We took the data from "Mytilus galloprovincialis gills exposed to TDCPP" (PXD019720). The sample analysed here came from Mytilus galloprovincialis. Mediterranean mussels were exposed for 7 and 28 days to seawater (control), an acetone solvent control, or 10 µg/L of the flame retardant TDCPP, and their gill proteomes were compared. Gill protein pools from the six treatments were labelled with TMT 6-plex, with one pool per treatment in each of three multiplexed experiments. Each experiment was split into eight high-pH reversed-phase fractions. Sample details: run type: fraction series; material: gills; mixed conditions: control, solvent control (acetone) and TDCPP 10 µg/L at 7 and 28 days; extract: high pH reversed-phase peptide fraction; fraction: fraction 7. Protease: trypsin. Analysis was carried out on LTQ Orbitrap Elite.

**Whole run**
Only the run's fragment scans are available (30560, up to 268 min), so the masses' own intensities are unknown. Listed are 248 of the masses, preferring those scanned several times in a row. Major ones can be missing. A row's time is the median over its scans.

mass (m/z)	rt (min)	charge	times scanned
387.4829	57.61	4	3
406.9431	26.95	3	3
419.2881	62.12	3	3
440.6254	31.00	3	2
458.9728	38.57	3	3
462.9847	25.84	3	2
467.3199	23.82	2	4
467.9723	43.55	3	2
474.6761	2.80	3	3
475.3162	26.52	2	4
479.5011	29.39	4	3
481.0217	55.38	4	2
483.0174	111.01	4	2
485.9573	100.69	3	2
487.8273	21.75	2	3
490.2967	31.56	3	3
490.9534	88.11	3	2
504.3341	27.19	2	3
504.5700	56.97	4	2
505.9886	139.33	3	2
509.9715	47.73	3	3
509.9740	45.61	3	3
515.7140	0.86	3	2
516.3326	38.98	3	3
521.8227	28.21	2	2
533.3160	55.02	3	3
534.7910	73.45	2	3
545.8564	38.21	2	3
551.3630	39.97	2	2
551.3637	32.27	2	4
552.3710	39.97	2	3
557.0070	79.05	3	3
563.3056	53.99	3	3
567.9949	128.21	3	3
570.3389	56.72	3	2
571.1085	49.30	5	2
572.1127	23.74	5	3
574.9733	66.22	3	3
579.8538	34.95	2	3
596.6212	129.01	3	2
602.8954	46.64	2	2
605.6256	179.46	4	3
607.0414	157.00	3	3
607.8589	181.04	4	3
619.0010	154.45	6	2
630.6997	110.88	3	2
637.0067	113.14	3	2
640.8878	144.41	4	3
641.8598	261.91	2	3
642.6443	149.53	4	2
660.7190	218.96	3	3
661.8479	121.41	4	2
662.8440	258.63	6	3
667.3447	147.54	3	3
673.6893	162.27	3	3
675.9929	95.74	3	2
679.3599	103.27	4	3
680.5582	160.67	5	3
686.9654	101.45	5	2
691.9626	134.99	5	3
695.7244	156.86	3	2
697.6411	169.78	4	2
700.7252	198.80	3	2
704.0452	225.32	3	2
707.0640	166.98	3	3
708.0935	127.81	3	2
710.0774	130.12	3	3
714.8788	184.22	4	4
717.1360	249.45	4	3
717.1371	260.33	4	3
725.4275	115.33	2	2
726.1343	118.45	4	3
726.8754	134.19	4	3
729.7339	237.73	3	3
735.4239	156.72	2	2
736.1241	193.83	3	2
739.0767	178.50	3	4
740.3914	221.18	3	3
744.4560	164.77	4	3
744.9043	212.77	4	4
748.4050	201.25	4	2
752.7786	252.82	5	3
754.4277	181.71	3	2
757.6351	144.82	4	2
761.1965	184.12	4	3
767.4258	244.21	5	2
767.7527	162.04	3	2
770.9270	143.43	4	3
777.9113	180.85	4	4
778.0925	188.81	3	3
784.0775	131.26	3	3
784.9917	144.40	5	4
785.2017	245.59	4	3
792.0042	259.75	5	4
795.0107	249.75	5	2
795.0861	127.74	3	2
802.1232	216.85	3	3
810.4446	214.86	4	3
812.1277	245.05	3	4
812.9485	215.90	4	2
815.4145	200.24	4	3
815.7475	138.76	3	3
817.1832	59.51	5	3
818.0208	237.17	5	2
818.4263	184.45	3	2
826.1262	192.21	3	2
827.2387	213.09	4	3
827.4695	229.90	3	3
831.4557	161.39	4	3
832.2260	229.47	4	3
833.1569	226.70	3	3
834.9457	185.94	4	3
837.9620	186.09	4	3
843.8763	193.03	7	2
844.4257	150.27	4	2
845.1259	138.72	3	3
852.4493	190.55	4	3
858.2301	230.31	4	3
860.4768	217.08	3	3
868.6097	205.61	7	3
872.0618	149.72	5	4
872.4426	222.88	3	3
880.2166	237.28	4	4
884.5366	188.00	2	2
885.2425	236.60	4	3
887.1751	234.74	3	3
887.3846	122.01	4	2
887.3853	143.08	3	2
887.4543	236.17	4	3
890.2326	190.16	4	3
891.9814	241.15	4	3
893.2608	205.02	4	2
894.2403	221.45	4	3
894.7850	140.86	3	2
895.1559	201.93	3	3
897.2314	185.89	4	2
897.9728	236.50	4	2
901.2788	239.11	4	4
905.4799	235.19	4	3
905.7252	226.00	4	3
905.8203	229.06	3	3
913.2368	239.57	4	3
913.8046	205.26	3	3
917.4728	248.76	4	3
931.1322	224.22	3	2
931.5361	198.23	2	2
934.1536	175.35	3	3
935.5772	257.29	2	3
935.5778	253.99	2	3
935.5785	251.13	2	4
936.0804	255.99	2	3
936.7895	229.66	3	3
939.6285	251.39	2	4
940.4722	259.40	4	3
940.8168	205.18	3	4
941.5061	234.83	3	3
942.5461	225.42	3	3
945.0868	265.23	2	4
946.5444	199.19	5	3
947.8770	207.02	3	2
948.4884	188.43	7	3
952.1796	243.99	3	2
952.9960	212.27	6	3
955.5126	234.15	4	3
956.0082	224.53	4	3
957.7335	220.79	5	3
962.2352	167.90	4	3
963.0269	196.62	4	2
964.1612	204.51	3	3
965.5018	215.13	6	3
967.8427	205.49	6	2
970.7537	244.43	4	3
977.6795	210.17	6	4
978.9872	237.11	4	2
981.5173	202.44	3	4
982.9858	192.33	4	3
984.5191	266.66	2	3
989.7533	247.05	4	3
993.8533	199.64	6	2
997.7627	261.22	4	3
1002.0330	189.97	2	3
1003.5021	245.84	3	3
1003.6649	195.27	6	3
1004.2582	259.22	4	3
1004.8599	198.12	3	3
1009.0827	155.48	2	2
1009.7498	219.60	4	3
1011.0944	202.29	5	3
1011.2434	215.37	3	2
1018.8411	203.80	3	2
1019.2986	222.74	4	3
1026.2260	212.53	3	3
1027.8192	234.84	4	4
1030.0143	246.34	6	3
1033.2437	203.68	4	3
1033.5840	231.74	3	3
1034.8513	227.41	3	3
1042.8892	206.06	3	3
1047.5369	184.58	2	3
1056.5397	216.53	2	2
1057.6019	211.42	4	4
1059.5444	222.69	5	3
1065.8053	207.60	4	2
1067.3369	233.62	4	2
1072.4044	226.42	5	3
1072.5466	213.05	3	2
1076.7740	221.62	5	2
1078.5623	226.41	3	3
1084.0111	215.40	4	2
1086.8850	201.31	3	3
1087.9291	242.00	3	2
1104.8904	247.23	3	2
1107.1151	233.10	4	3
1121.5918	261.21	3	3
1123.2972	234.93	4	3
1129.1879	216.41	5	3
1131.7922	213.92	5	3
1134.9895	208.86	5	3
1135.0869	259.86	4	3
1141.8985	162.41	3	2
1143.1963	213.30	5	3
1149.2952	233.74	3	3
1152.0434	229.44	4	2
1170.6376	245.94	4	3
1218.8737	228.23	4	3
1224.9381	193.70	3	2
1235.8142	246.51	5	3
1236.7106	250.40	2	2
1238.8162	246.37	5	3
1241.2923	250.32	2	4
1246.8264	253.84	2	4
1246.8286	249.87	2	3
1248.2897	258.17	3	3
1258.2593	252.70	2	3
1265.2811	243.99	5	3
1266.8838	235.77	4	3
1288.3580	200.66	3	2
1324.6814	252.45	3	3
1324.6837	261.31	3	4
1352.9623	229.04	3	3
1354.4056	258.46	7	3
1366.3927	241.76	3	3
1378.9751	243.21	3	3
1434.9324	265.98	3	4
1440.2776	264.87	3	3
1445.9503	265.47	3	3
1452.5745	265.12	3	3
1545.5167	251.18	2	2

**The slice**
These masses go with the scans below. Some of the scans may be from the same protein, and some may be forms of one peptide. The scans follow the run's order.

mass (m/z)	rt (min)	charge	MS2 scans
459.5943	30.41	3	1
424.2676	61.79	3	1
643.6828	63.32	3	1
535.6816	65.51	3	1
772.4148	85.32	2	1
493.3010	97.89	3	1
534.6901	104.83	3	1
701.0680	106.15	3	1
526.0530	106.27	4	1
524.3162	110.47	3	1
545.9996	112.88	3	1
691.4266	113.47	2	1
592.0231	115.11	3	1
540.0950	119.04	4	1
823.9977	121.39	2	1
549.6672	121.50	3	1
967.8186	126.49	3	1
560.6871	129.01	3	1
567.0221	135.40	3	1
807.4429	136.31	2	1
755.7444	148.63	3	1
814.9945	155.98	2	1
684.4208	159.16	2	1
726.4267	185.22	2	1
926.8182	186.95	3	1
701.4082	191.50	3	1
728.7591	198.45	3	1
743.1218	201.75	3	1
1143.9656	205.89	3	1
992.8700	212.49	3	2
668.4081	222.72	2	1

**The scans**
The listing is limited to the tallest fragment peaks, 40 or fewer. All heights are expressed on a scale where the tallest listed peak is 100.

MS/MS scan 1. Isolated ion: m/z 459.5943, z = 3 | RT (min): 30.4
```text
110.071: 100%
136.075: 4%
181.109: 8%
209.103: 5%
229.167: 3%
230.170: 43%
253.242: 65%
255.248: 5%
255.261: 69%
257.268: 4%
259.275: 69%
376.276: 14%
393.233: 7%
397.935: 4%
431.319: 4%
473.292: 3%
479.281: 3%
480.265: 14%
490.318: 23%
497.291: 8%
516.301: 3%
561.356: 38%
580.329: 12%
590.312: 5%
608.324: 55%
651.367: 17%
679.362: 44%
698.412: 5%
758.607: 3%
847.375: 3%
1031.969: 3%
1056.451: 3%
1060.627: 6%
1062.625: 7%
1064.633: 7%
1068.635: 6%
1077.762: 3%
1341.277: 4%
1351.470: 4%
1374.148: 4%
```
Best match: [TMT6plex]-YSQAHANK[TMT6plex]
Conf.: 0.99
Protein: Wiskott-Aldrich syndrome protein family member (MGAL_10B027900, A0A8B6DZU2)
Fragment assignments:
imm. H: 110.071
imm. Y: 136.075
int AH-CO: 181.109
int AH: 209.103
tag ion: 230.170
y1: 376.276
b1: 393.233
y2-NH3: 473.292
b2: 480.265
y2: 490.318
y3: 561.356
a3: 580.329
b3-H2O: 590.312
b3: 608.324
a4: 651.367
b4: 679.362
y4: 698.412

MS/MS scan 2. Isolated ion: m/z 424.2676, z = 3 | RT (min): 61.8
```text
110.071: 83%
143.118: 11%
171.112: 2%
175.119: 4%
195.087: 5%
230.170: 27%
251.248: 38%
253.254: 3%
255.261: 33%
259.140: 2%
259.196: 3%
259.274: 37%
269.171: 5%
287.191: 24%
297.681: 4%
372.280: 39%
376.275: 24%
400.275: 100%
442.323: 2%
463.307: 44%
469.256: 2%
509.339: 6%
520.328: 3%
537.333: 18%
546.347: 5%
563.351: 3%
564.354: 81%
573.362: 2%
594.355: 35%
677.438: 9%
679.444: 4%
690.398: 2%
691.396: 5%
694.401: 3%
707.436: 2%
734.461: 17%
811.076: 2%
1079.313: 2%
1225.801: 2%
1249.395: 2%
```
Best match: [TMT6plex]-GLHGITSK[TMT6plex]
Conf.: 0.99
Protein: EF-hand domain-containing protein (MGAL_10B044847, A0A8B6BEK1)
Fragment assignments:
imm. H: 110.071
int GI-CO: 143.118
int GI: 171.112
int HG: 195.087
tag ion: 230.170
a1: 259.196
b3++: 269.171
b1: 287.191
b4++: 297.681
a2: 372.280
y1: 376.275
b2: 400.275
y2: 463.307
a3: 509.339
b3: 537.333
y3-H2O: 546.347
y3: 564.354
b4: 594.355
y4: 677.438
a5: 679.444
b5: 707.436
y5: 734.461

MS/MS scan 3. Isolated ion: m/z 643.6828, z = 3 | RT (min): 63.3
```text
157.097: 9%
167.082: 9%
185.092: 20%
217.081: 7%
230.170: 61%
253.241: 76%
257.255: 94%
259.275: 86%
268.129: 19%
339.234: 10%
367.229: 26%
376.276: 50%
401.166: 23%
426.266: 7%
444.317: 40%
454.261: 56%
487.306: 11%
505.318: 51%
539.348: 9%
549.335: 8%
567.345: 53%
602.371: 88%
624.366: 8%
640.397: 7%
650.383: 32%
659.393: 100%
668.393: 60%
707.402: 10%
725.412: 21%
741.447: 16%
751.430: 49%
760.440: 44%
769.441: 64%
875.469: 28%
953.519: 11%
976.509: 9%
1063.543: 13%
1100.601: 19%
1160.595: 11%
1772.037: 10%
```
Best match: [TMT6plex]-HSLTTPSTDTGPEK[TMT6plex]
Conf.: 0.99
Protein: Uncharacterized protein (MGAL_10B032120, A0A8B6CYA5)
Fragment assignments:
int PS-CO: 157.097
int PS-H2O: 167.082
int PS: 185.092
int TD: 217.081
tag ion: 230.170
a1: 339.234
b1: 367.229
y1: 376.276
int PSTD: 401.166
a2: 426.266
b2: 454.261
y2-H2O: 487.306
y2: 505.318
a3: 539.348
b3-H2O: 549.335
b3: 567.345
y3: 602.371
a4: 640.397
b4-H2O: 650.383
y4: 659.393
b4: 668.393
a5: 741.447
b5-H2O: 751.430
y5: 760.440
b5: 769.441
y6: 875.469
b7: 953.519
y7: 976.509
y8: 1063.543
y9: 1160.595

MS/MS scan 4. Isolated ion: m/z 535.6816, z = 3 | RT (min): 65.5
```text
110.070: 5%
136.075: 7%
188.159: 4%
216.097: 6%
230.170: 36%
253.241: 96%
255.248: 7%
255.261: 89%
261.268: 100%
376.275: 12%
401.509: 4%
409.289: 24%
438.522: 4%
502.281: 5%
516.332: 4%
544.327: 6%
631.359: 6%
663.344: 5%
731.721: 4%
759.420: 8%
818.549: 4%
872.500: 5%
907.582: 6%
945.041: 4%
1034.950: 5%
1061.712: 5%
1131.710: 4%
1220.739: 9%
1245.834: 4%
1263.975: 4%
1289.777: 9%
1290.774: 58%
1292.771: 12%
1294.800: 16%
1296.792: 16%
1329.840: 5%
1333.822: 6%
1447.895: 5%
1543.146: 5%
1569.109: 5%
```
Best match: [TMT6plex]-SQVSQLK[TMT6plex]K[TMT6plex]
Conf.: 0.75
Runners-up: something unlisted 0.25
Protein: Coiled-coil domain-containing protein 39 (MGAL_10B087466, A0A8B6DXB5), if the peptide is right
Fragment assignments:
tag ion: 230.170
y1: 376.275
a3: 516.332
b3: 544.327
b4: 631.359
b5: 759.420
b6: 872.500
y5: 1061.712

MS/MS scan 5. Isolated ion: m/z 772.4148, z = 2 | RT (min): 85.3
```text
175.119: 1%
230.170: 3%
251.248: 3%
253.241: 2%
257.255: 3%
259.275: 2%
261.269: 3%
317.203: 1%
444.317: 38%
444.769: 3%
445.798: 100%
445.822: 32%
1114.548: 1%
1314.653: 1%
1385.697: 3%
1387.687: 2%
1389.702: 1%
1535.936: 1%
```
Best match: [TMT6plex]-SLLNNNPC[Carbamidomethyl]QVR
Conf.: 0.90
Protein: Protein transport protein SEC24 (MGAL_10B011576, A0A8B6CK18)
Fragment assignments:
y1: 175.119
tag ion: 230.170
b1: 317.203
y9: 1114.548

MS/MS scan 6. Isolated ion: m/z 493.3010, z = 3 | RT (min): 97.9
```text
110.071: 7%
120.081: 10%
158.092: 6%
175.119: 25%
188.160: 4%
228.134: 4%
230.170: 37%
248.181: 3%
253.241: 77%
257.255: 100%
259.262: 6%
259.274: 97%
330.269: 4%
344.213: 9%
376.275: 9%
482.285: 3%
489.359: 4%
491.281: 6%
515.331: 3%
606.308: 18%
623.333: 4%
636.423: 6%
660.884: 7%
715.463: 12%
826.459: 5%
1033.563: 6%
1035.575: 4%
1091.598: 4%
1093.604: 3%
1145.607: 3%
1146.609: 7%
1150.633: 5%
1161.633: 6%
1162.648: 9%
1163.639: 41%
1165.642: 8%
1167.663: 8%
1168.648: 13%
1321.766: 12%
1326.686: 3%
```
Best match: [TMT6plex]-NFDK[TMT6plex]LNIR
Conf.: 0.90
Protein: Dyskerin-like domain-containing protein (MGAL_10B092275A, A0A8B6CMR2)
Fragment assignments:
imm. F: 120.081
y1-NH3: 158.092
y1: 175.119
tag ion: 230.170
b1: 344.213
b4++: 482.285
b2: 491.281
y4: 515.331
b3: 606.308

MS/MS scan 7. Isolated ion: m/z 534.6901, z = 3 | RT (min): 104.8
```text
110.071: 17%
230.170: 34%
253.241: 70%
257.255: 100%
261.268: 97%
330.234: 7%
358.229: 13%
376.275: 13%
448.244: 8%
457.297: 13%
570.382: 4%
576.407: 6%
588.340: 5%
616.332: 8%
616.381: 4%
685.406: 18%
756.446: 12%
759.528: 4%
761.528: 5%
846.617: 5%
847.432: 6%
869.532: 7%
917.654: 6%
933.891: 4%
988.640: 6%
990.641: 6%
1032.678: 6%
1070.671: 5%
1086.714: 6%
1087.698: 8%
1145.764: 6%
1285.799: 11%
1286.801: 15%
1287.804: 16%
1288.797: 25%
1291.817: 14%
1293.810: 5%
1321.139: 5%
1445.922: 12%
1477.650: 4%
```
Best match: [TMT6plex]-QVLDAIK[TMT6plex]K[TMT6plex]
Conf.: 0.99
Protein: Large ribosomal subunit protein eL6 (MGAL_10B089532, A0A8B6EI40)
Fragment assignments:
tag ion: 230.170
a1: 330.234
b1: 358.229
y1: 376.275
b2: 457.297
b3: 570.382
b4: 685.406
b5: 756.446
y3: 846.617
b6: 869.532
y4: 917.654
y5: 1032.678
y6: 1145.764

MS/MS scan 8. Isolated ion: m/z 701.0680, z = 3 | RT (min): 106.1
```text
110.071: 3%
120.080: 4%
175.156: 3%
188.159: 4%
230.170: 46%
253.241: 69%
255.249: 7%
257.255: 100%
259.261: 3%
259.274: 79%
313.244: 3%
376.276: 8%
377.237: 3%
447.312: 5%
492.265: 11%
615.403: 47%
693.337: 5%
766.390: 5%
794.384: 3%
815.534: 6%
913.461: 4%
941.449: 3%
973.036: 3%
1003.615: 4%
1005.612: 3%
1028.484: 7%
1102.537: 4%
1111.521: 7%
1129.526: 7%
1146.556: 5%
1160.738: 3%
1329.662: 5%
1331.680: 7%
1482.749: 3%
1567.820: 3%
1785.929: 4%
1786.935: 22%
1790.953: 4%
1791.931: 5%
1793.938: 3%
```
Best match: [TMT6plex]-FDSNTFSTK[TMT6plex]PAAK[TMT6plex]
Conf.: 0.99
Protein: Uncharacterized protein (MGAL_10B032120, A0A8B6CYA5)
Fragment assignments:
imm. F: 120.080
tag ion: 230.170
y1: 376.276
b1: 377.237
y2: 447.312
b2: 492.265
y4: 615.403
b4: 693.337
a5: 766.390
b5: 794.384
a6: 913.461
b6: 941.449
b7: 1028.484
b8-H2O: 1111.521
b8: 1129.526
y7: 1160.738

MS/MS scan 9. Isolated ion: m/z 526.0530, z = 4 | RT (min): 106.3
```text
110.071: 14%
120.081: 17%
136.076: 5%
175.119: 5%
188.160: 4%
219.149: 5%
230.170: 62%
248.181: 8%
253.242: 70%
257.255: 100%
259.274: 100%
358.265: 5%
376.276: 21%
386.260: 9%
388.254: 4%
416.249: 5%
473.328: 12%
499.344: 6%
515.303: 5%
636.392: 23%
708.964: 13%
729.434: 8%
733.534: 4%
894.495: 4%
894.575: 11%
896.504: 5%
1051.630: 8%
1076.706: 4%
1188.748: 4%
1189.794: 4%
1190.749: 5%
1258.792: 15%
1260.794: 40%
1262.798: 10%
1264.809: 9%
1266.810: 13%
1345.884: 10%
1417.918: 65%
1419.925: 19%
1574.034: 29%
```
Best match: [TMT6plex]-FDSNTFSTK[TMT6plex]PAAK[TMT6plex]
Conf.: 0.60
Runners-up: something unlisted 0.40
Protein: Uncharacterized protein (MGAL_10B032120, A0A8B6CYA5), if the peptide is right
Fragment assignments:
imm. F: 120.081
tag ion: 230.170
y1-H2O: 358.265
y1: 376.276
Further peaks fit a co-eluting peptide: [TMT6plex]-GVLTELK[TMT6plex]K[TMT6plex] (3+, m/z 525.69): b2 386.260, b3 499.344, b5 729.434, y2 733.534, y5 1076.706, y6 1189.794

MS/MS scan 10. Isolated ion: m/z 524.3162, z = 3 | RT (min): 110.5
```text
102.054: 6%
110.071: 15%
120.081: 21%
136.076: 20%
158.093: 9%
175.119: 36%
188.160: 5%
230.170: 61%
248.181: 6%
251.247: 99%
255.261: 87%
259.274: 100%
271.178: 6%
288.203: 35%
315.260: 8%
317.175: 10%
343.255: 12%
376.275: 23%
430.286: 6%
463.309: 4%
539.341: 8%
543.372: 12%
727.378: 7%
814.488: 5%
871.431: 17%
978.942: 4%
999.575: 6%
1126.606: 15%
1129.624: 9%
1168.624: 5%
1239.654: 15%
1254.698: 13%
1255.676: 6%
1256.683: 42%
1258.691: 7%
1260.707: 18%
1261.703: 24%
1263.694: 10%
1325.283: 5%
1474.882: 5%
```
Best match: [TMT6plex]-IK[TMT6plex]GSYFEIR
Conf.: 0.99
Protein: EF-hand domain-containing protein (MGAL_10B044847, A0A8B6BEK1)
Fragment assignments:
imm. E: 102.054
imm. F: 120.081
imm. Y: 136.076
y1-NH3: 158.093
y1: 175.119
tag ion: 230.170
y2-NH3: 271.178
y2: 288.203
a1: 315.260
b1: 343.255
y5: 727.378
y7: 871.431

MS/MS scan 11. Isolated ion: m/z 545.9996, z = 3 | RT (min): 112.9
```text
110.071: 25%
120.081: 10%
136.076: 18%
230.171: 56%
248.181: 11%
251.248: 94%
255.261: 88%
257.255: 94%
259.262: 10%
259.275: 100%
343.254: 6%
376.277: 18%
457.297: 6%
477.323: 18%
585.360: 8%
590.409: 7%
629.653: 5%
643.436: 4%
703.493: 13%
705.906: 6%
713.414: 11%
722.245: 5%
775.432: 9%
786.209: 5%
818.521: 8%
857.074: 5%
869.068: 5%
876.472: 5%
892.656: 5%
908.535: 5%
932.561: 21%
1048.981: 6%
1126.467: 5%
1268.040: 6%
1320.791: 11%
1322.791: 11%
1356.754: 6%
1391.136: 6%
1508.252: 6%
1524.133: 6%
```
Best match: [TMT6plex]-INQQYVIATK[TMT6plex]
Conf.: 0.90
Protein: Large ribosomal subunit protein eL6 (MGAL_10B089532, A0A8B6EI40)
Fragment assignments:
imm. Y: 136.076
tag ion: 230.171
b1: 343.254
y1: 376.277
b2: 457.297
y2: 477.323
b3: 585.360
y4-H2O: 643.436
b4: 713.414
b5: 876.472
Further peaks fit a co-eluting peptide: [TMT6plex]-K[TMT6plex]MVDIITK[TMT6plex] (3+, m/z 545.69): y3 590.409, y4 703.493, y5 818.521, b4 932.561

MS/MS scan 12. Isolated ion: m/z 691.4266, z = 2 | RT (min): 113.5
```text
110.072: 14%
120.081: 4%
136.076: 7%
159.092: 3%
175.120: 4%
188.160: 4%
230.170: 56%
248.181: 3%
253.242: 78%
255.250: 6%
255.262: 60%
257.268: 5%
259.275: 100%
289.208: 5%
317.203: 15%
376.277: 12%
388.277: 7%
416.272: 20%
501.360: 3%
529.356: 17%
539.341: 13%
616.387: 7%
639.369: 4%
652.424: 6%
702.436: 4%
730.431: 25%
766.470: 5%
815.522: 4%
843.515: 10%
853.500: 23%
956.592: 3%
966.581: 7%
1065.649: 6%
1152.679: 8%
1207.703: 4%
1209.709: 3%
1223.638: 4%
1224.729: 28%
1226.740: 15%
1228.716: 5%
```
Best match: [TMT6plex]-SVISNIYK[TMT6plex]
Conf.: 0.99
Protein: TIR domain-containing protein (MGAL_10B015396, A0A8B6CSD7)
Fragment assignments:
imm. Y: 136.076
tag ion: 230.170
a1: 289.208
b1: 317.203
y1: 376.277
a2: 388.277
b2: 416.272
a3: 501.360
b3: 529.356
y2: 539.341
b4: 616.387
y3: 652.424
a5: 702.436
b5: 730.431
y4: 766.470
a6: 815.522
b6: 843.515
y5: 853.500
y6: 966.581
y7: 1065.649

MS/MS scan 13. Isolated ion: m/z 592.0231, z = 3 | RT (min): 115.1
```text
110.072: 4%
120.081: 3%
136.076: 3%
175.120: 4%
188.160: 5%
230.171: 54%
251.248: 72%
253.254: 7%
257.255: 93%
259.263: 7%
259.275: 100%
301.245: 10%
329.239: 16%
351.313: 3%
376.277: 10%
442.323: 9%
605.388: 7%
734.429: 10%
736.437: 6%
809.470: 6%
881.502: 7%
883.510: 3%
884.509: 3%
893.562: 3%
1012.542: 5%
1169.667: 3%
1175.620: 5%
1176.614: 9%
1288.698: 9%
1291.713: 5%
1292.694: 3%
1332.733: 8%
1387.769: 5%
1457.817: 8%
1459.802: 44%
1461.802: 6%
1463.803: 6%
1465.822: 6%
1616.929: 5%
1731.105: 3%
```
Best match: [TMT6plex]-VIYEFC[Carbamidomethyl]K[TMT6plex]K[TMT6plex]
Conf.: 0.99
Protein: Mitochondria-eating protein C-terminal domain-containing protein (MGAL_10B048980, A0A8B6BW48)
Fragment assignments:
imm. F: 120.081
imm. Y: 136.076
tag ion: 230.171
a1: 301.245
b1: 329.239
y1: 376.277
b2: 442.323
b3: 605.388
b4: 734.429
b5: 881.502
y3: 893.562
y5: 1169.667
y6: 1332.733

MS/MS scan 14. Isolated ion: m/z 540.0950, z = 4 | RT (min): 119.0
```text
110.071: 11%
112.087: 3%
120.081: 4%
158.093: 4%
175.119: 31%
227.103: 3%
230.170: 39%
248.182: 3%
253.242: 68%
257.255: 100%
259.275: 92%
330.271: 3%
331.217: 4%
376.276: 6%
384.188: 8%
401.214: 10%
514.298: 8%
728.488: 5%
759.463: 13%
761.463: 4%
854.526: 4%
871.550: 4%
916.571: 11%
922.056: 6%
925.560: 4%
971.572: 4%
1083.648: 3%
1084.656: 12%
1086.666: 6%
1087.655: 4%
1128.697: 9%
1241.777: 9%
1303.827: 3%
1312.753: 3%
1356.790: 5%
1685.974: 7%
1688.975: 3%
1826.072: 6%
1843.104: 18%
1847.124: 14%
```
Best match: [TMT6plex]-TK[TMT6plex]IDIGSIK[TMT6plex]LPER
Conf.: 0.99
Protein: Large ribosomal subunit protein eL6 (MGAL_10B089532, A0A8B6EI40)
Fragment assignments:
imm. R-NH3: 112.087
y1-NH3: 158.093
y1: 175.119
tag ion: 230.170
b1: 331.217
y3-NH3: 384.188
y3: 401.214
y4: 514.298
y5-NH3: 854.526
y5: 871.550
y8: 1128.697
y9: 1241.777
y10: 1356.790

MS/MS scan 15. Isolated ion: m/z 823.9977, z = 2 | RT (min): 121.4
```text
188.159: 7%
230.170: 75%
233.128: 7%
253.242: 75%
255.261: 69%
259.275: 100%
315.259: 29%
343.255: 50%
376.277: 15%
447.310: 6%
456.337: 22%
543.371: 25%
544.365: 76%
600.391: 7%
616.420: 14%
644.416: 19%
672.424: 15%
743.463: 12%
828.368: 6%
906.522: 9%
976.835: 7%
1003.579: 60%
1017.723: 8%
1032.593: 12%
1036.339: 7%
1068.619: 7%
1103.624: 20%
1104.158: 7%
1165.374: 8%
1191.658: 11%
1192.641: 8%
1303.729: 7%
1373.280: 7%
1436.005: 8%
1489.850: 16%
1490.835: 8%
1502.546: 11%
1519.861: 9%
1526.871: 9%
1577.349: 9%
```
Best match: [TMT6plex]-LISTPYAGAPAK[TMT6plex]
Conf.: 0.99
Protein: Uncharacterized protein (MGAL_10B025606, A0A8B6HJK9)
Fragment assignments:
tag ion: 230.170
a1: 315.259
b1: 343.255
y1: 376.277
y2: 447.310
b2: 456.337
b3: 543.371
y3: 544.365
a4: 616.420
b4: 644.416
y5: 672.424
y6: 743.463
y7: 906.522
y8: 1003.579
b8: 1032.593
b9: 1103.624
y10: 1191.658

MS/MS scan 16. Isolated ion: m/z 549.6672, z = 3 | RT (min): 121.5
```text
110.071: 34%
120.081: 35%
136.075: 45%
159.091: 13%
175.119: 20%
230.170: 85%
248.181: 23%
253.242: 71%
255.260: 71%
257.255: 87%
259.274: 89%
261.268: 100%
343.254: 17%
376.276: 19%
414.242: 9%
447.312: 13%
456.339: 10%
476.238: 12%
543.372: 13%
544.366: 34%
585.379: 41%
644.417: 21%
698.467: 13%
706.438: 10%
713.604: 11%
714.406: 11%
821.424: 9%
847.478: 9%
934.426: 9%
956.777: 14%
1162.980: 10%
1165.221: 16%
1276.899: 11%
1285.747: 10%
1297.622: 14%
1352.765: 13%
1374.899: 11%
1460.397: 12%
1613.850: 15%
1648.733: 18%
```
Same neutral mass as scan 15, at another charge and at about the same time. Recurring here: scan 15's b1, b2, b3, b4, y1, y2 and y3.
Best match: [TMT6plex]-LISTPYAGAPAK[TMT6plex]
Conf.: 0.99
Protein: Uncharacterized protein (MGAL_10B025606, A0A8B6HJK9)
Fragment assignments:
imm. Y: 136.075
tag ion: 230.170
b1: 343.254
y1: 376.276
y2: 447.312
b2: 456.339
b3: 543.372
y3: 544.366
b4: 644.417

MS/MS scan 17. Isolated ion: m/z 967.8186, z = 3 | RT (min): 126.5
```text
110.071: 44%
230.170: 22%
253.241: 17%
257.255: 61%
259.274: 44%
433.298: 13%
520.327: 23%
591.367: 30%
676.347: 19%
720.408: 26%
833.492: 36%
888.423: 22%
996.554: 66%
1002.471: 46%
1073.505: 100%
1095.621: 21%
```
Best match: [TMT6plex]-SSNTGPDNAHTGFQYVYIEASGK[TMT6plex]
Conf.: 0.99
Protein: Uncharacterized protein (MGAL_10B032120, A0A8B6CYA5)
Fragment assignments:
imm. H: 110.071
tag ion: 230.170
y2: 433.298
y3: 520.327
y4: 591.367
b5: 676.347
y5: 720.408
y6: 833.492
b7: 888.423
y7: 996.554
b8: 1002.471
b9: 1073.505
y8: 1095.621

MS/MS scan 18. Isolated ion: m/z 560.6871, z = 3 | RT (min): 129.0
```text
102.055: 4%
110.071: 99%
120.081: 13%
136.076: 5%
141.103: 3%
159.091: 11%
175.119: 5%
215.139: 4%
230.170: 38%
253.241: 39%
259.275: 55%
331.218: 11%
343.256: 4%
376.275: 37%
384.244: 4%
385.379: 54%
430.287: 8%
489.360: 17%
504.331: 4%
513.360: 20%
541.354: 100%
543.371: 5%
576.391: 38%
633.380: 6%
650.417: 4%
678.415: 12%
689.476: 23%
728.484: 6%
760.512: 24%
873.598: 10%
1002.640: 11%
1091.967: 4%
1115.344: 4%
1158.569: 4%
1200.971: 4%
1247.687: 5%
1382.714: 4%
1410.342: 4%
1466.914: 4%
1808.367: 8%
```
Best match: [TMT6plex]-TPLHELALSIK[TMT6plex]
Conf.: 0.99
Protein: RNA helicase (MGAL_10B012786, A0A8B6BKC1)
Fragment assignments:
imm. E: 102.055
imm. H: 110.071
tag ion: 230.170
b1: 331.218
y1: 376.275
y2: 489.360
a3: 513.360
b3: 541.354
y3: 576.391
a4: 650.417
b4: 678.415
y4: 689.476
y5: 760.512
y6: 873.598
y7: 1002.640

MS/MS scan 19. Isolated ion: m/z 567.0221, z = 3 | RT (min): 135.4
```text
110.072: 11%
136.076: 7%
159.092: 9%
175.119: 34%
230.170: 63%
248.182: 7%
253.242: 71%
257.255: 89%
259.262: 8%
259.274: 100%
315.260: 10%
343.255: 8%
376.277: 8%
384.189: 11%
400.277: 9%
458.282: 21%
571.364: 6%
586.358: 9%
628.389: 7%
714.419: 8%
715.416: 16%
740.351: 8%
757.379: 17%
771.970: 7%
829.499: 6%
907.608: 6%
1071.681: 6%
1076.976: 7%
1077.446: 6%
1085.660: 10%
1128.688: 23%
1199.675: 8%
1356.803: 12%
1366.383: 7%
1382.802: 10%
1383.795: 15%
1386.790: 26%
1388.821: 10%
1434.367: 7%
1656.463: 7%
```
Compared with scan 14, the neutral mass is about 458.31 Da lighter. Shared peaks include that scan's y1, y8 and y10.
Best match: [TMT6plex]-IDIGSIK[TMT6plex]LPER
Conf.: 0.99
Protein: Large ribosomal subunit protein eL6 (MGAL_10B089532, A0A8B6EI40)
Fragment assignments:
y1: 175.119
tag ion: 230.170
a1: 315.260
b1: 343.255
y3-NH3: 384.189
b2: 458.282
b3: 571.364
b4: 628.389
b5: 715.416
y7: 1071.681
y8: 1128.688
y10: 1356.803

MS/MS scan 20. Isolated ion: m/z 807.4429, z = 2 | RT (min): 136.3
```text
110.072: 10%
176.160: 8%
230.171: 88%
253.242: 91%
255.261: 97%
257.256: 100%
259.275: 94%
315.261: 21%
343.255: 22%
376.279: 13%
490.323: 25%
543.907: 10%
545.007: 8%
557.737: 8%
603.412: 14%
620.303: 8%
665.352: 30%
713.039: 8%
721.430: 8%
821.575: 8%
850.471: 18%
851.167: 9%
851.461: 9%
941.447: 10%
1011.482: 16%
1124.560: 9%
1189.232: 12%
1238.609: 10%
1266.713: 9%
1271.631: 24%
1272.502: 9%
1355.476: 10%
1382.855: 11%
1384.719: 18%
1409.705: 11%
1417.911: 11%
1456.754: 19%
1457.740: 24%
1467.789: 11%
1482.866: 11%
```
Best match: [TMT6plex]-IFIC[Carbamidomethyl]SVC[Carbamidomethyl]EK[TMT6plex]
Conf.: 0.99
Protein: C2H2-type domain-containing protein (MGAL_10B092752, A0A8B6CPA9)
Fragment assignments:
tag ion: 230.171
a1: 315.261
b1: 343.255
y1: 376.279
b2: 490.323
b3: 603.412
y3: 665.352
b5: 850.471
y5: 851.461
y6: 1011.482
y7: 1124.560
b8: 1238.609
y8: 1271.631

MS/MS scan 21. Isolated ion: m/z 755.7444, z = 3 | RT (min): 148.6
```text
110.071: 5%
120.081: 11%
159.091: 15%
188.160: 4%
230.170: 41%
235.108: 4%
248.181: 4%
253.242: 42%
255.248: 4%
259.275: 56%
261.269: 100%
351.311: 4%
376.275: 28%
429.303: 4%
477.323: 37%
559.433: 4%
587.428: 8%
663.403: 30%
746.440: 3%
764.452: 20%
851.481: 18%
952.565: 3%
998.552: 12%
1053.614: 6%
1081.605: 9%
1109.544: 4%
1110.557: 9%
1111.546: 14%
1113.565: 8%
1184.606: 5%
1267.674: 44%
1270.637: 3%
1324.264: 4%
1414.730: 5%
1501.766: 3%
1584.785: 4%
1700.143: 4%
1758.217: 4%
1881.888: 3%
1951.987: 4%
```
Best match: [TMT6plex]-K[TMT6plex]FMSEADFSTWTK[TMT6plex]
Conf.: 0.99
Protein: Dihydropteridine reductase (MGAL_10B048797, A0A8B6E8V1)
Fragment assignments:
imm. F: 120.081
imm. W: 159.091
tag ion: 230.170
int FS: 235.108
y1: 376.275
y2: 477.323
a1: 559.433
b1: 587.428
y3: 663.403
y4-H2O: 746.440
y4: 764.452
y5: 851.481
b4: 952.565
y6: 998.552
a5: 1053.614
b5: 1081.605
y7: 1113.565
y8: 1184.606
b7: 1267.674
b8: 1414.730
b9: 1501.766

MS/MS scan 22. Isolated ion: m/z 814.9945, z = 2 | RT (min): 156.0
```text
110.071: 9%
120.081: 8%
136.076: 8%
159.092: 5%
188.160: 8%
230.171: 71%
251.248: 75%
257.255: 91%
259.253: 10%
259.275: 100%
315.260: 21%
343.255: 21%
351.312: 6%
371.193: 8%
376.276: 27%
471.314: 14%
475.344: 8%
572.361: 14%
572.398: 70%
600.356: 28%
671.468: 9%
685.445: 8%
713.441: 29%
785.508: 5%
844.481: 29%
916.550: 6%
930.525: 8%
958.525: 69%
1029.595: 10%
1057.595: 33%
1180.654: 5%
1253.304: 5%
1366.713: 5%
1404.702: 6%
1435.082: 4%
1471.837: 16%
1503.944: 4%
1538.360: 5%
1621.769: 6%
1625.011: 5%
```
Best match: [TMT6plex]-IQELMNVPVK[TMT6plex]
Conf.: 0.99
Protein: Adenylosuccinate synthase (MGAL_10B065893, A0A8B6BXI6)
Fragment assignments:
tag ion: 230.171
a1: 315.260
b1: 343.255
int QEL: 371.193
y1: 376.276
b2: 471.314
y2: 475.344
a3: 572.361
y3: 572.398
b3: 600.356
y4: 671.468
a4: 685.445
b4: 713.441
y5: 785.508
b5: 844.481
y6: 916.550
a6: 930.525
b6: 958.525
a7: 1029.595
b7: 1057.595

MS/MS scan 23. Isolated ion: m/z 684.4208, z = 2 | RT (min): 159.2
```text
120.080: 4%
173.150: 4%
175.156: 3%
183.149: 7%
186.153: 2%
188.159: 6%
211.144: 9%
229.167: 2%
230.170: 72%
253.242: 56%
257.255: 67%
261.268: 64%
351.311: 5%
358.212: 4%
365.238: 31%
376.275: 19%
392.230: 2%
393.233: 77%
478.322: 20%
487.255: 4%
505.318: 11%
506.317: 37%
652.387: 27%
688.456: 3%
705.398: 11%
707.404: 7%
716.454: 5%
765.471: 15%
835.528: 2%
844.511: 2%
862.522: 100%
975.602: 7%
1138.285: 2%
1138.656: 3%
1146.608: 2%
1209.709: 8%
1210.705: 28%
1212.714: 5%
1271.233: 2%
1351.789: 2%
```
Best match: [TMT6plex]-YIPLFEK[TMT6plex]
Conf.: 0.99
Protein: Nucleosome assembly protein 1-like 1 (MGAL_10B091183, A0A8B6DP34)
Fragment assignments:
imm. F: 120.080
int IP-CO: 183.149
int IP: 211.144
tag ion: 230.170
int PLF: 358.212
a1: 365.238
y1: 376.275
b1: 393.233
a2: 478.322
int PLFE: 487.255
y2: 505.318
b2: 506.317
y3: 652.387
a4: 688.456
b4: 716.454
y4: 765.471
y5-H2O: 844.511
y5: 862.522
y6: 975.602

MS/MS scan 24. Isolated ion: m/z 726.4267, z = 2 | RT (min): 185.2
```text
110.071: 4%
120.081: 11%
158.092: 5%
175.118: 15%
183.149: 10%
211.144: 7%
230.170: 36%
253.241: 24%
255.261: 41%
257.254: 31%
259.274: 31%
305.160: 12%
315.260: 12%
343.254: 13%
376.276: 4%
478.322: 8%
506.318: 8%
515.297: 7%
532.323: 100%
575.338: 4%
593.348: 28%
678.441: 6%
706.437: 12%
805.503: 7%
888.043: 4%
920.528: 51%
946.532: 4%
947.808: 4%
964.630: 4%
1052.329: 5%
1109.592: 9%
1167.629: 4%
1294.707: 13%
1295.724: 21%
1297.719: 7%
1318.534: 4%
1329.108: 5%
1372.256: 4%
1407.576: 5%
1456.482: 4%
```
Best match: [TMT6plex]-LYSIVDPIFR
Conf.: 0.99
Protein: Uncharacterized protein (MGAL_10B061250, A0A8B6HAA0)
Fragment assignments:
imm. F: 120.081
y1-NH3: 158.092
y1: 175.118
int PI-CO: 183.149
int PI: 211.144
tag ion: 230.170
y2-NH3: 305.160
a1: 315.260
b1: 343.254
a2: 478.322
b2: 506.318
y4-NH3: 515.297
y4: 532.323
b3-H2O: 575.338
b3: 593.348
a4: 678.441
b4: 706.437
b5: 805.503
b6: 920.528
y8: 946.532
y9: 1109.592

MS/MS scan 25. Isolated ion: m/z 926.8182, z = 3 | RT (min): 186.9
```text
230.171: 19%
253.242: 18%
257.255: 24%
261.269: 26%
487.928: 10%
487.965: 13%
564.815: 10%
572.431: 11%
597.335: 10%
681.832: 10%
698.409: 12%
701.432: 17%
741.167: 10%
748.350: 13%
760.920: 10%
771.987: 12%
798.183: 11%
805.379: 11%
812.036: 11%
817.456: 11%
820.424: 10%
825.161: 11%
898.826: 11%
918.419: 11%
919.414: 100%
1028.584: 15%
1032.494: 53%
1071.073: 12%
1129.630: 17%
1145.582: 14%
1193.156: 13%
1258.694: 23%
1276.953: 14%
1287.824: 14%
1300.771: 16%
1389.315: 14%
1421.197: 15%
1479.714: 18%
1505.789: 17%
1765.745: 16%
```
Best match: [TMT6plex]-QC[Carbamidomethyl]ETGNILQTFQTNNVVQLVSR
Conf.: 0.90
Protein: Uncharacterized protein (MGAL_10B025606, A0A8B6HJK9)
Fragment assignments:
tag ion: 230.171
y6: 701.432
b4: 748.350
b5: 805.379
b6: 919.414
y9: 1028.584
b7: 1032.494
y10: 1129.630
b8: 1145.582

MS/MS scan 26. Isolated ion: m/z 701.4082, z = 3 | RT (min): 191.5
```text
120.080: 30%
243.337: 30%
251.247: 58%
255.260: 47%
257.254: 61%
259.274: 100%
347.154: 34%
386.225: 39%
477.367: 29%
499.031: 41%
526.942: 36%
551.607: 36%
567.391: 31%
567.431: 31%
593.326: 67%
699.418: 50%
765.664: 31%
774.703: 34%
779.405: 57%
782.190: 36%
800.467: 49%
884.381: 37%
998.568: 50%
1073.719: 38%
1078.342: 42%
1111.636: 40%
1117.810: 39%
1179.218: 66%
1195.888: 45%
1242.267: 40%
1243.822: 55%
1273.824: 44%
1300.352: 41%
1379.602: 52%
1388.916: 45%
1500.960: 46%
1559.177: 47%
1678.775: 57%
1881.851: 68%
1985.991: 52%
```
Best match: [TMT6plex]-NIIETPTLVIWGC[Carbamidomethyl]K[TMT6plex]
Conf.: 0.85
Runners-up: something unlisted 0.15
Protein: AB hydrolase-1 domain-containing protein (MGAL_10B091871, A0A8B6HJC0)
Fragment assignments:
y3: 593.326
b4: 699.418
y4: 779.405
b5: 800.467
b7: 998.568
b8: 1111.636

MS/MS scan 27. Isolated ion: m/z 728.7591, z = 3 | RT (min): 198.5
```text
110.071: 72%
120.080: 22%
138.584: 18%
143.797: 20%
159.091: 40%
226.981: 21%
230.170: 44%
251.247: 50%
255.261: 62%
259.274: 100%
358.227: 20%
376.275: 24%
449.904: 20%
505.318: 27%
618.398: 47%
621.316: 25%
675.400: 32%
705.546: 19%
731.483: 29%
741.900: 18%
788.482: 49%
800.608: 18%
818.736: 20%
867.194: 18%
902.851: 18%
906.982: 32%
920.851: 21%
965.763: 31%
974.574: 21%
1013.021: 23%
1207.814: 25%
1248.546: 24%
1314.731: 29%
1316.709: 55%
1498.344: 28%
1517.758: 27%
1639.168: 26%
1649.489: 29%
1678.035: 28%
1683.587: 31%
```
Best match: [TMT6plex]-QLFGLWNLDHIIEK[TMT6plex]
Conf.: 0.98
Protein: DNAation factor, 40 kD, beta subunit (MGAL_10B074648, A0A8B6EEW9)
Fragment assignments:
imm. H: 110.071
imm. F: 120.080
imm. W: 159.091
tag ion: 230.170
b1: 358.227
y1: 376.275
y2: 505.318
y3: 618.398
b4: 675.400
y4: 731.483
b5: 788.482
b9: 1316.709

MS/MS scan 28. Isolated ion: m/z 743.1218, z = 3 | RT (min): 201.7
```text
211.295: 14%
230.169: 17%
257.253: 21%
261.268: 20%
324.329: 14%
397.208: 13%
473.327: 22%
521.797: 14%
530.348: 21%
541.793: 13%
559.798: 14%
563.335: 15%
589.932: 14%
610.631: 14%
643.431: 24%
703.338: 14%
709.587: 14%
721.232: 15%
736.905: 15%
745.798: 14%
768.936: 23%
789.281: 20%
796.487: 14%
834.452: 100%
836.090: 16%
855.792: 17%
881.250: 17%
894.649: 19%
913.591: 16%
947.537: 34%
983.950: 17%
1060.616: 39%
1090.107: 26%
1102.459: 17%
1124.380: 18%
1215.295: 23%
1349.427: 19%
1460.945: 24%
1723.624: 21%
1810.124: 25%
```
Best match: [TMT6plex]-YVAVGDILPINTVIGPK[TMT6plex]
Conf.: 0.90
Protein: Heat shock 70 kDa protein 12B (MGAL_10B069578, A0A8B6DFE8)
Fragment assignments:
tag ion: 230.169
y2: 473.327
y3: 530.348
b3: 563.335
y4: 643.431
b6: 834.452
b7: 947.537
b8: 1060.616

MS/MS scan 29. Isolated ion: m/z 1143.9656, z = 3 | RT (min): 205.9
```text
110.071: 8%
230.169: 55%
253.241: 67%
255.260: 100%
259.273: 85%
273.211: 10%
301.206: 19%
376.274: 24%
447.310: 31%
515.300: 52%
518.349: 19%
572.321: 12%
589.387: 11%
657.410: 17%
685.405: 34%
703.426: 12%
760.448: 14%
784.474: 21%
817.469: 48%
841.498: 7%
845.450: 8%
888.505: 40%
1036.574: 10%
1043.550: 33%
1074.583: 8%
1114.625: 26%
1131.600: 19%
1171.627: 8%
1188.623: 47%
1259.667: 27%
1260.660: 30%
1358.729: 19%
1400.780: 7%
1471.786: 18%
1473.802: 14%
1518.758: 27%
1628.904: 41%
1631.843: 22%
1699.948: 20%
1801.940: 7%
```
Best match: [TMT6plex]-AVDGIVGSDK[TMT6plex]IDAVLC[Carbamidomethyl]VAGGWAGGNAAAK[TMT6plex]
Conf.: 0.99
Protein: Dihydropteridine reductase (MGAL_10B048797, A0A8B6E8V1)
Fragment assignments:
tag ion: 230.169
a1: 273.211
b1: 301.206
y1: 376.274
y2: 447.310
b3: 515.300
y3: 518.349
b4: 572.321
y4: 589.387
a5: 657.410
b5: 685.405
y5: 703.426
y6: 760.448
b6: 784.474
y7: 817.469
b7: 841.498
y8: 888.505
b16++: 1036.574
b9: 1043.550
y9: 1074.583
y10: 1131.600
y11: 1188.623
y12: 1259.667
y12 iso1: 1260.660
y13: 1358.729
y14: 1518.758
b12: 1628.904
y15: 1631.843
b13: 1699.948
y17: 1801.940

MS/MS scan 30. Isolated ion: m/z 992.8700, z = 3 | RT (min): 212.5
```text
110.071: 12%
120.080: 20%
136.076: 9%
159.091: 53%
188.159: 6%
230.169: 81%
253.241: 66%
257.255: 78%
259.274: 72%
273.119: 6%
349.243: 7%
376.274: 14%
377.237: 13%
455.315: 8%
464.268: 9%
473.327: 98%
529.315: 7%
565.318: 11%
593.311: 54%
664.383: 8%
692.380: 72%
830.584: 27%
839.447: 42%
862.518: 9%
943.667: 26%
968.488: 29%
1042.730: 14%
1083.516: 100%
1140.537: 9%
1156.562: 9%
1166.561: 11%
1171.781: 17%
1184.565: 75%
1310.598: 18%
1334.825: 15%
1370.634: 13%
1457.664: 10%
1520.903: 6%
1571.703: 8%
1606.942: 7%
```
Best match: [TMT6plex]-FSEVFEDTWSNAYEVLK[TMT6plex]PK[TMT6plex]
Conf.: 0.99
Protein: Mitochondria-eating protein C-terminal domain-containing protein (MGAL_10B048980, A0A8B6BW48)
Fragment assignments:
imm. F: 120.080
imm. Y: 136.076
imm. W: 159.091
tag ion: 230.169
int SNA: 273.119
a1: 349.243
y1: 376.274
b1: 377.237
y2-H2O: 455.315
b2: 464.268
y2: 473.327
a3: 565.318
b3: 593.311
a4: 664.383
b4: 692.380
y3: 830.584
b5: 839.447
y4: 943.667
b6: 968.488
y5: 1042.730
b7: 1083.516
a8: 1156.562
b8-H2O: 1166.561
y6: 1171.781
b8: 1184.565
y7: 1334.825
b9: 1370.634
b10: 1457.664
b11: 1571.703
y10: 1606.942

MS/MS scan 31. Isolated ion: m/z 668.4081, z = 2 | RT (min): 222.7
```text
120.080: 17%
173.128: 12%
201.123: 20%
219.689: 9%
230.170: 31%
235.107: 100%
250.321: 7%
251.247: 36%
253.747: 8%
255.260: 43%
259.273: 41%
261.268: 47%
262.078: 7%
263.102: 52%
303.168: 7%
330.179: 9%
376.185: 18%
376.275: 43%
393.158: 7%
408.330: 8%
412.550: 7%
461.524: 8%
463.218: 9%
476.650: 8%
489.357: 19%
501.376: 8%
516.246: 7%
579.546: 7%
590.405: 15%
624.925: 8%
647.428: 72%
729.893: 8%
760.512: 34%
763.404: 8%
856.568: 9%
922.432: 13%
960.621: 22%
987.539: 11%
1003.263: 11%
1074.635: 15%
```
Best match: DFLSLLGTLK[TMT6plex]
Conf.: 0.99
Protein: EF-hand domain-containing protein (MGAL_10B044847, A0A8B6BEK1)
Fragment assignments:
imm. F: 120.080
int LS-CO: 173.128
int LS: 201.123
tag ion: 230.170
a2: 235.107
b2: 263.102
b3: 376.185
y1: 376.275
b4: 463.218
y2: 489.357
y3: 590.405
y4: 647.428
y5: 760.512
y6-NH3: 856.568
y7: 960.621

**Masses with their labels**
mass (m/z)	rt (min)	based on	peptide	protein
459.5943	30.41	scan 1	[TMT6plex]-YSQAHANK[TMT6plex]	Wiskott-Aldrich syndrome protein family member (A0A8B6DZU2)
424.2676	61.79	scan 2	[TMT6plex]-GLHGITSK[TMT6plex]	EF-hand domain-containing protein (A0A8B6BEK1)
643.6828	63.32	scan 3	[TMT6plex]-HSLTTPSTDTGPEK[TMT6plex]	Uncharacterized protein (A0A8B6CYA5)
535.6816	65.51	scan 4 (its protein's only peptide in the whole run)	[TMT6plex]-SQVSQLK[TMT6plex]K[TMT6plex] (uncertain)	Coiled-coil domain-containing protein 39 (A0A8B6DXB5), if the peptide is right (rests on one peptide)
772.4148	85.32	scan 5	[TMT6plex]-SLLNNNPC[Carbamidomethyl]QVR	Protein transport protein SEC24 (A0A8B6CK18)
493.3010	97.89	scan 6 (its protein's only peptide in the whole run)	[TMT6plex]-NFDK[TMT6plex]LNIR	Dyskerin-like domain-containing protein (A0A8B6CMR2) (rests on one peptide)
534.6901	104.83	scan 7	[TMT6plex]-QVLDAIK[TMT6plex]K[TMT6plex]	Large ribosomal subunit protein eL6 (A0A8B6EI40)
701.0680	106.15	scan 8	[TMT6plex]-FDSNTFSTK[TMT6plex]PAAK[TMT6plex]	Uncharacterized protein (A0A8B6CYA5)
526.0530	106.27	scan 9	[TMT6plex]-FDSNTFSTK[TMT6plex]PAAK[TMT6plex] (uncertain)	Uncharacterized protein (A0A8B6CYA5), if the peptide is right
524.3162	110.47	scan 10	[TMT6plex]-IK[TMT6plex]GSYFEIR	EF-hand domain-containing protein (A0A8B6BEK1)
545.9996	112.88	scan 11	[TMT6plex]-INQQYVIATK[TMT6plex]	Large ribosomal subunit protein eL6 (A0A8B6EI40)
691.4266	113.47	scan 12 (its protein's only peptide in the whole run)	[TMT6plex]-SVISNIYK[TMT6plex]	TIR domain-containing protein (A0A8B6CSD7) (rests on one peptide)
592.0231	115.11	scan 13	[TMT6plex]-VIYEFC[Carbamidomethyl]K[TMT6plex]K[TMT6plex]	Mitochondria-eating protein C-terminal domain-containing protein (A0A8B6BW48)
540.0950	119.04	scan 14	[TMT6plex]-TK[TMT6plex]IDIGSIK[TMT6plex]LPER	Large ribosomal subunit protein eL6 (A0A8B6EI40)
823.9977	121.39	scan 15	[TMT6plex]-LISTPYAGAPAK[TMT6plex]	Uncharacterized protein (A0A8B6HJK9)
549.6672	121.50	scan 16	[TMT6plex]-LISTPYAGAPAK[TMT6plex]	Uncharacterized protein (A0A8B6HJK9)
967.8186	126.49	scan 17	[TMT6plex]-SSNTGPDNAHTGFQYVYIEASGK[TMT6plex]	Uncharacterized protein (A0A8B6CYA5)
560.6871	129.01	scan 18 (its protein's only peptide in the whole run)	[TMT6plex]-TPLHELALSIK[TMT6plex]	RNA helicase (A0A8B6BKC1) (rests on one peptide)
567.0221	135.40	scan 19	[TMT6plex]-IDIGSIK[TMT6plex]LPER	Large ribosomal subunit protein eL6 (A0A8B6EI40)
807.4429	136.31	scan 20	[TMT6plex]-IFIC[Carbamidomethyl]SVC[Carbamidomethyl]EK[TMT6plex]	C2H2-type domain-containing protein (A0A8B6CPA9)
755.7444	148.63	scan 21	[TMT6plex]-K[TMT6plex]FMSEADFSTWTK[TMT6plex]	Dihydropteridine reductase (A0A8B6E8V1)
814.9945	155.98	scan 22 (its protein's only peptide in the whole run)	[TMT6plex]-IQELMNVPVK[TMT6plex]	Adenylosuccinate synthase (A0A8B6BXI6) (rests on one peptide)
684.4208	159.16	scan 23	[TMT6plex]-YIPLFEK[TMT6plex]	Nucleosome assembly protein 1-like 1 (A0A8B6DP34)
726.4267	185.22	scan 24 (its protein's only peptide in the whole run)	[TMT6plex]-LYSIVDPIFR	Uncharacterized protein (A0A8B6HAA0) (rests on one peptide)
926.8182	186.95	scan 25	[TMT6plex]-QC[Carbamidomethyl]ETGNILQTFQTNNVVQLVSR	Uncharacterized protein (A0A8B6HJK9)
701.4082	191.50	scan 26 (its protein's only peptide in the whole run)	[TMT6plex]-NIIETPTLVIWGC[Carbamidomethyl]K[TMT6plex]	AB hydrolase-1 domain-containing protein (A0A8B6HJC0) (rests on one peptide)
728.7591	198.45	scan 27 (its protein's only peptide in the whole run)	[TMT6plex]-QLFGLWNLDHIIEK[TMT6plex]	DNAation factor, 40 kD, beta subunit (A0A8B6EEW9) (rests on one peptide)
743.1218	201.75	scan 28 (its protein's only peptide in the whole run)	[TMT6plex]-YVAVGDILPINTVIGPK[TMT6plex]	Heat shock 70 kDa protein 12B (A0A8B6DFE8) (rests on one peptide)
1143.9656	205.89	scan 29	[TMT6plex]-AVDGIVGSDK[TMT6plex]IDAVLC[Carbamidomethyl]VAGGWAGGNAAAK[TMT6plex]	Dihydropteridine reductase (A0A8B6E8V1)
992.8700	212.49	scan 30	[TMT6plex]-FSEVFEDTWSNAYEVLK[TMT6plex]PK[TMT6plex]	Mitochondria-eating protein C-terminal domain-containing protein (A0A8B6BW48)
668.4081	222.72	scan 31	DFLSLLGTLK[TMT6plex]	EF-hand domain-containing protein (A0A8B6BEK1)

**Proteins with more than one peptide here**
- Scans 2, 10 and 31: 3 peptides of EF-hand domain-containing protein (MGAL_10B044847, A0A8B6BEK1). These scans cover residues 155-163, 509-518 and 857-864 of its 948 residues.
- Scans 3, 8 and 17: 3 peptides of Uncharacterized protein (MGAL_10B032120, A0A8B6CYA5). These scans cover residues 142-154, 239-261 and 719-732 of its 856 residues. Scan 9 may belong here too.
- Scans 7, 11, 14 and 19: 4 peptides of Large ribosomal subunit protein eL6 (MGAL_10B089532, A0A8B6EI40). These scans cover residues 114-136 and 181-188 of its 216 residues.
- Scans 13 and 30: 2 peptides of Mitochondria-eating protein C-terminal domain-containing protein (MGAL_10B048980, A0A8B6BW48). These scans cover residues 380-398 and 425-432 of its 583 residues.
- Scans 15, 16 and 25: 2 peptides of Uncharacterized protein (MGAL_10B025606, A0A8B6HJK9). These scans cover residues 75-96 and 220-231 of its 232 residues.
- Scans 21 and 29: 2 peptides of Dihydropteridine reductase (MGAL_10B048797, A0A8B6E8V1). These scans cover residues 64-92 and 186-198 of its 237 residues.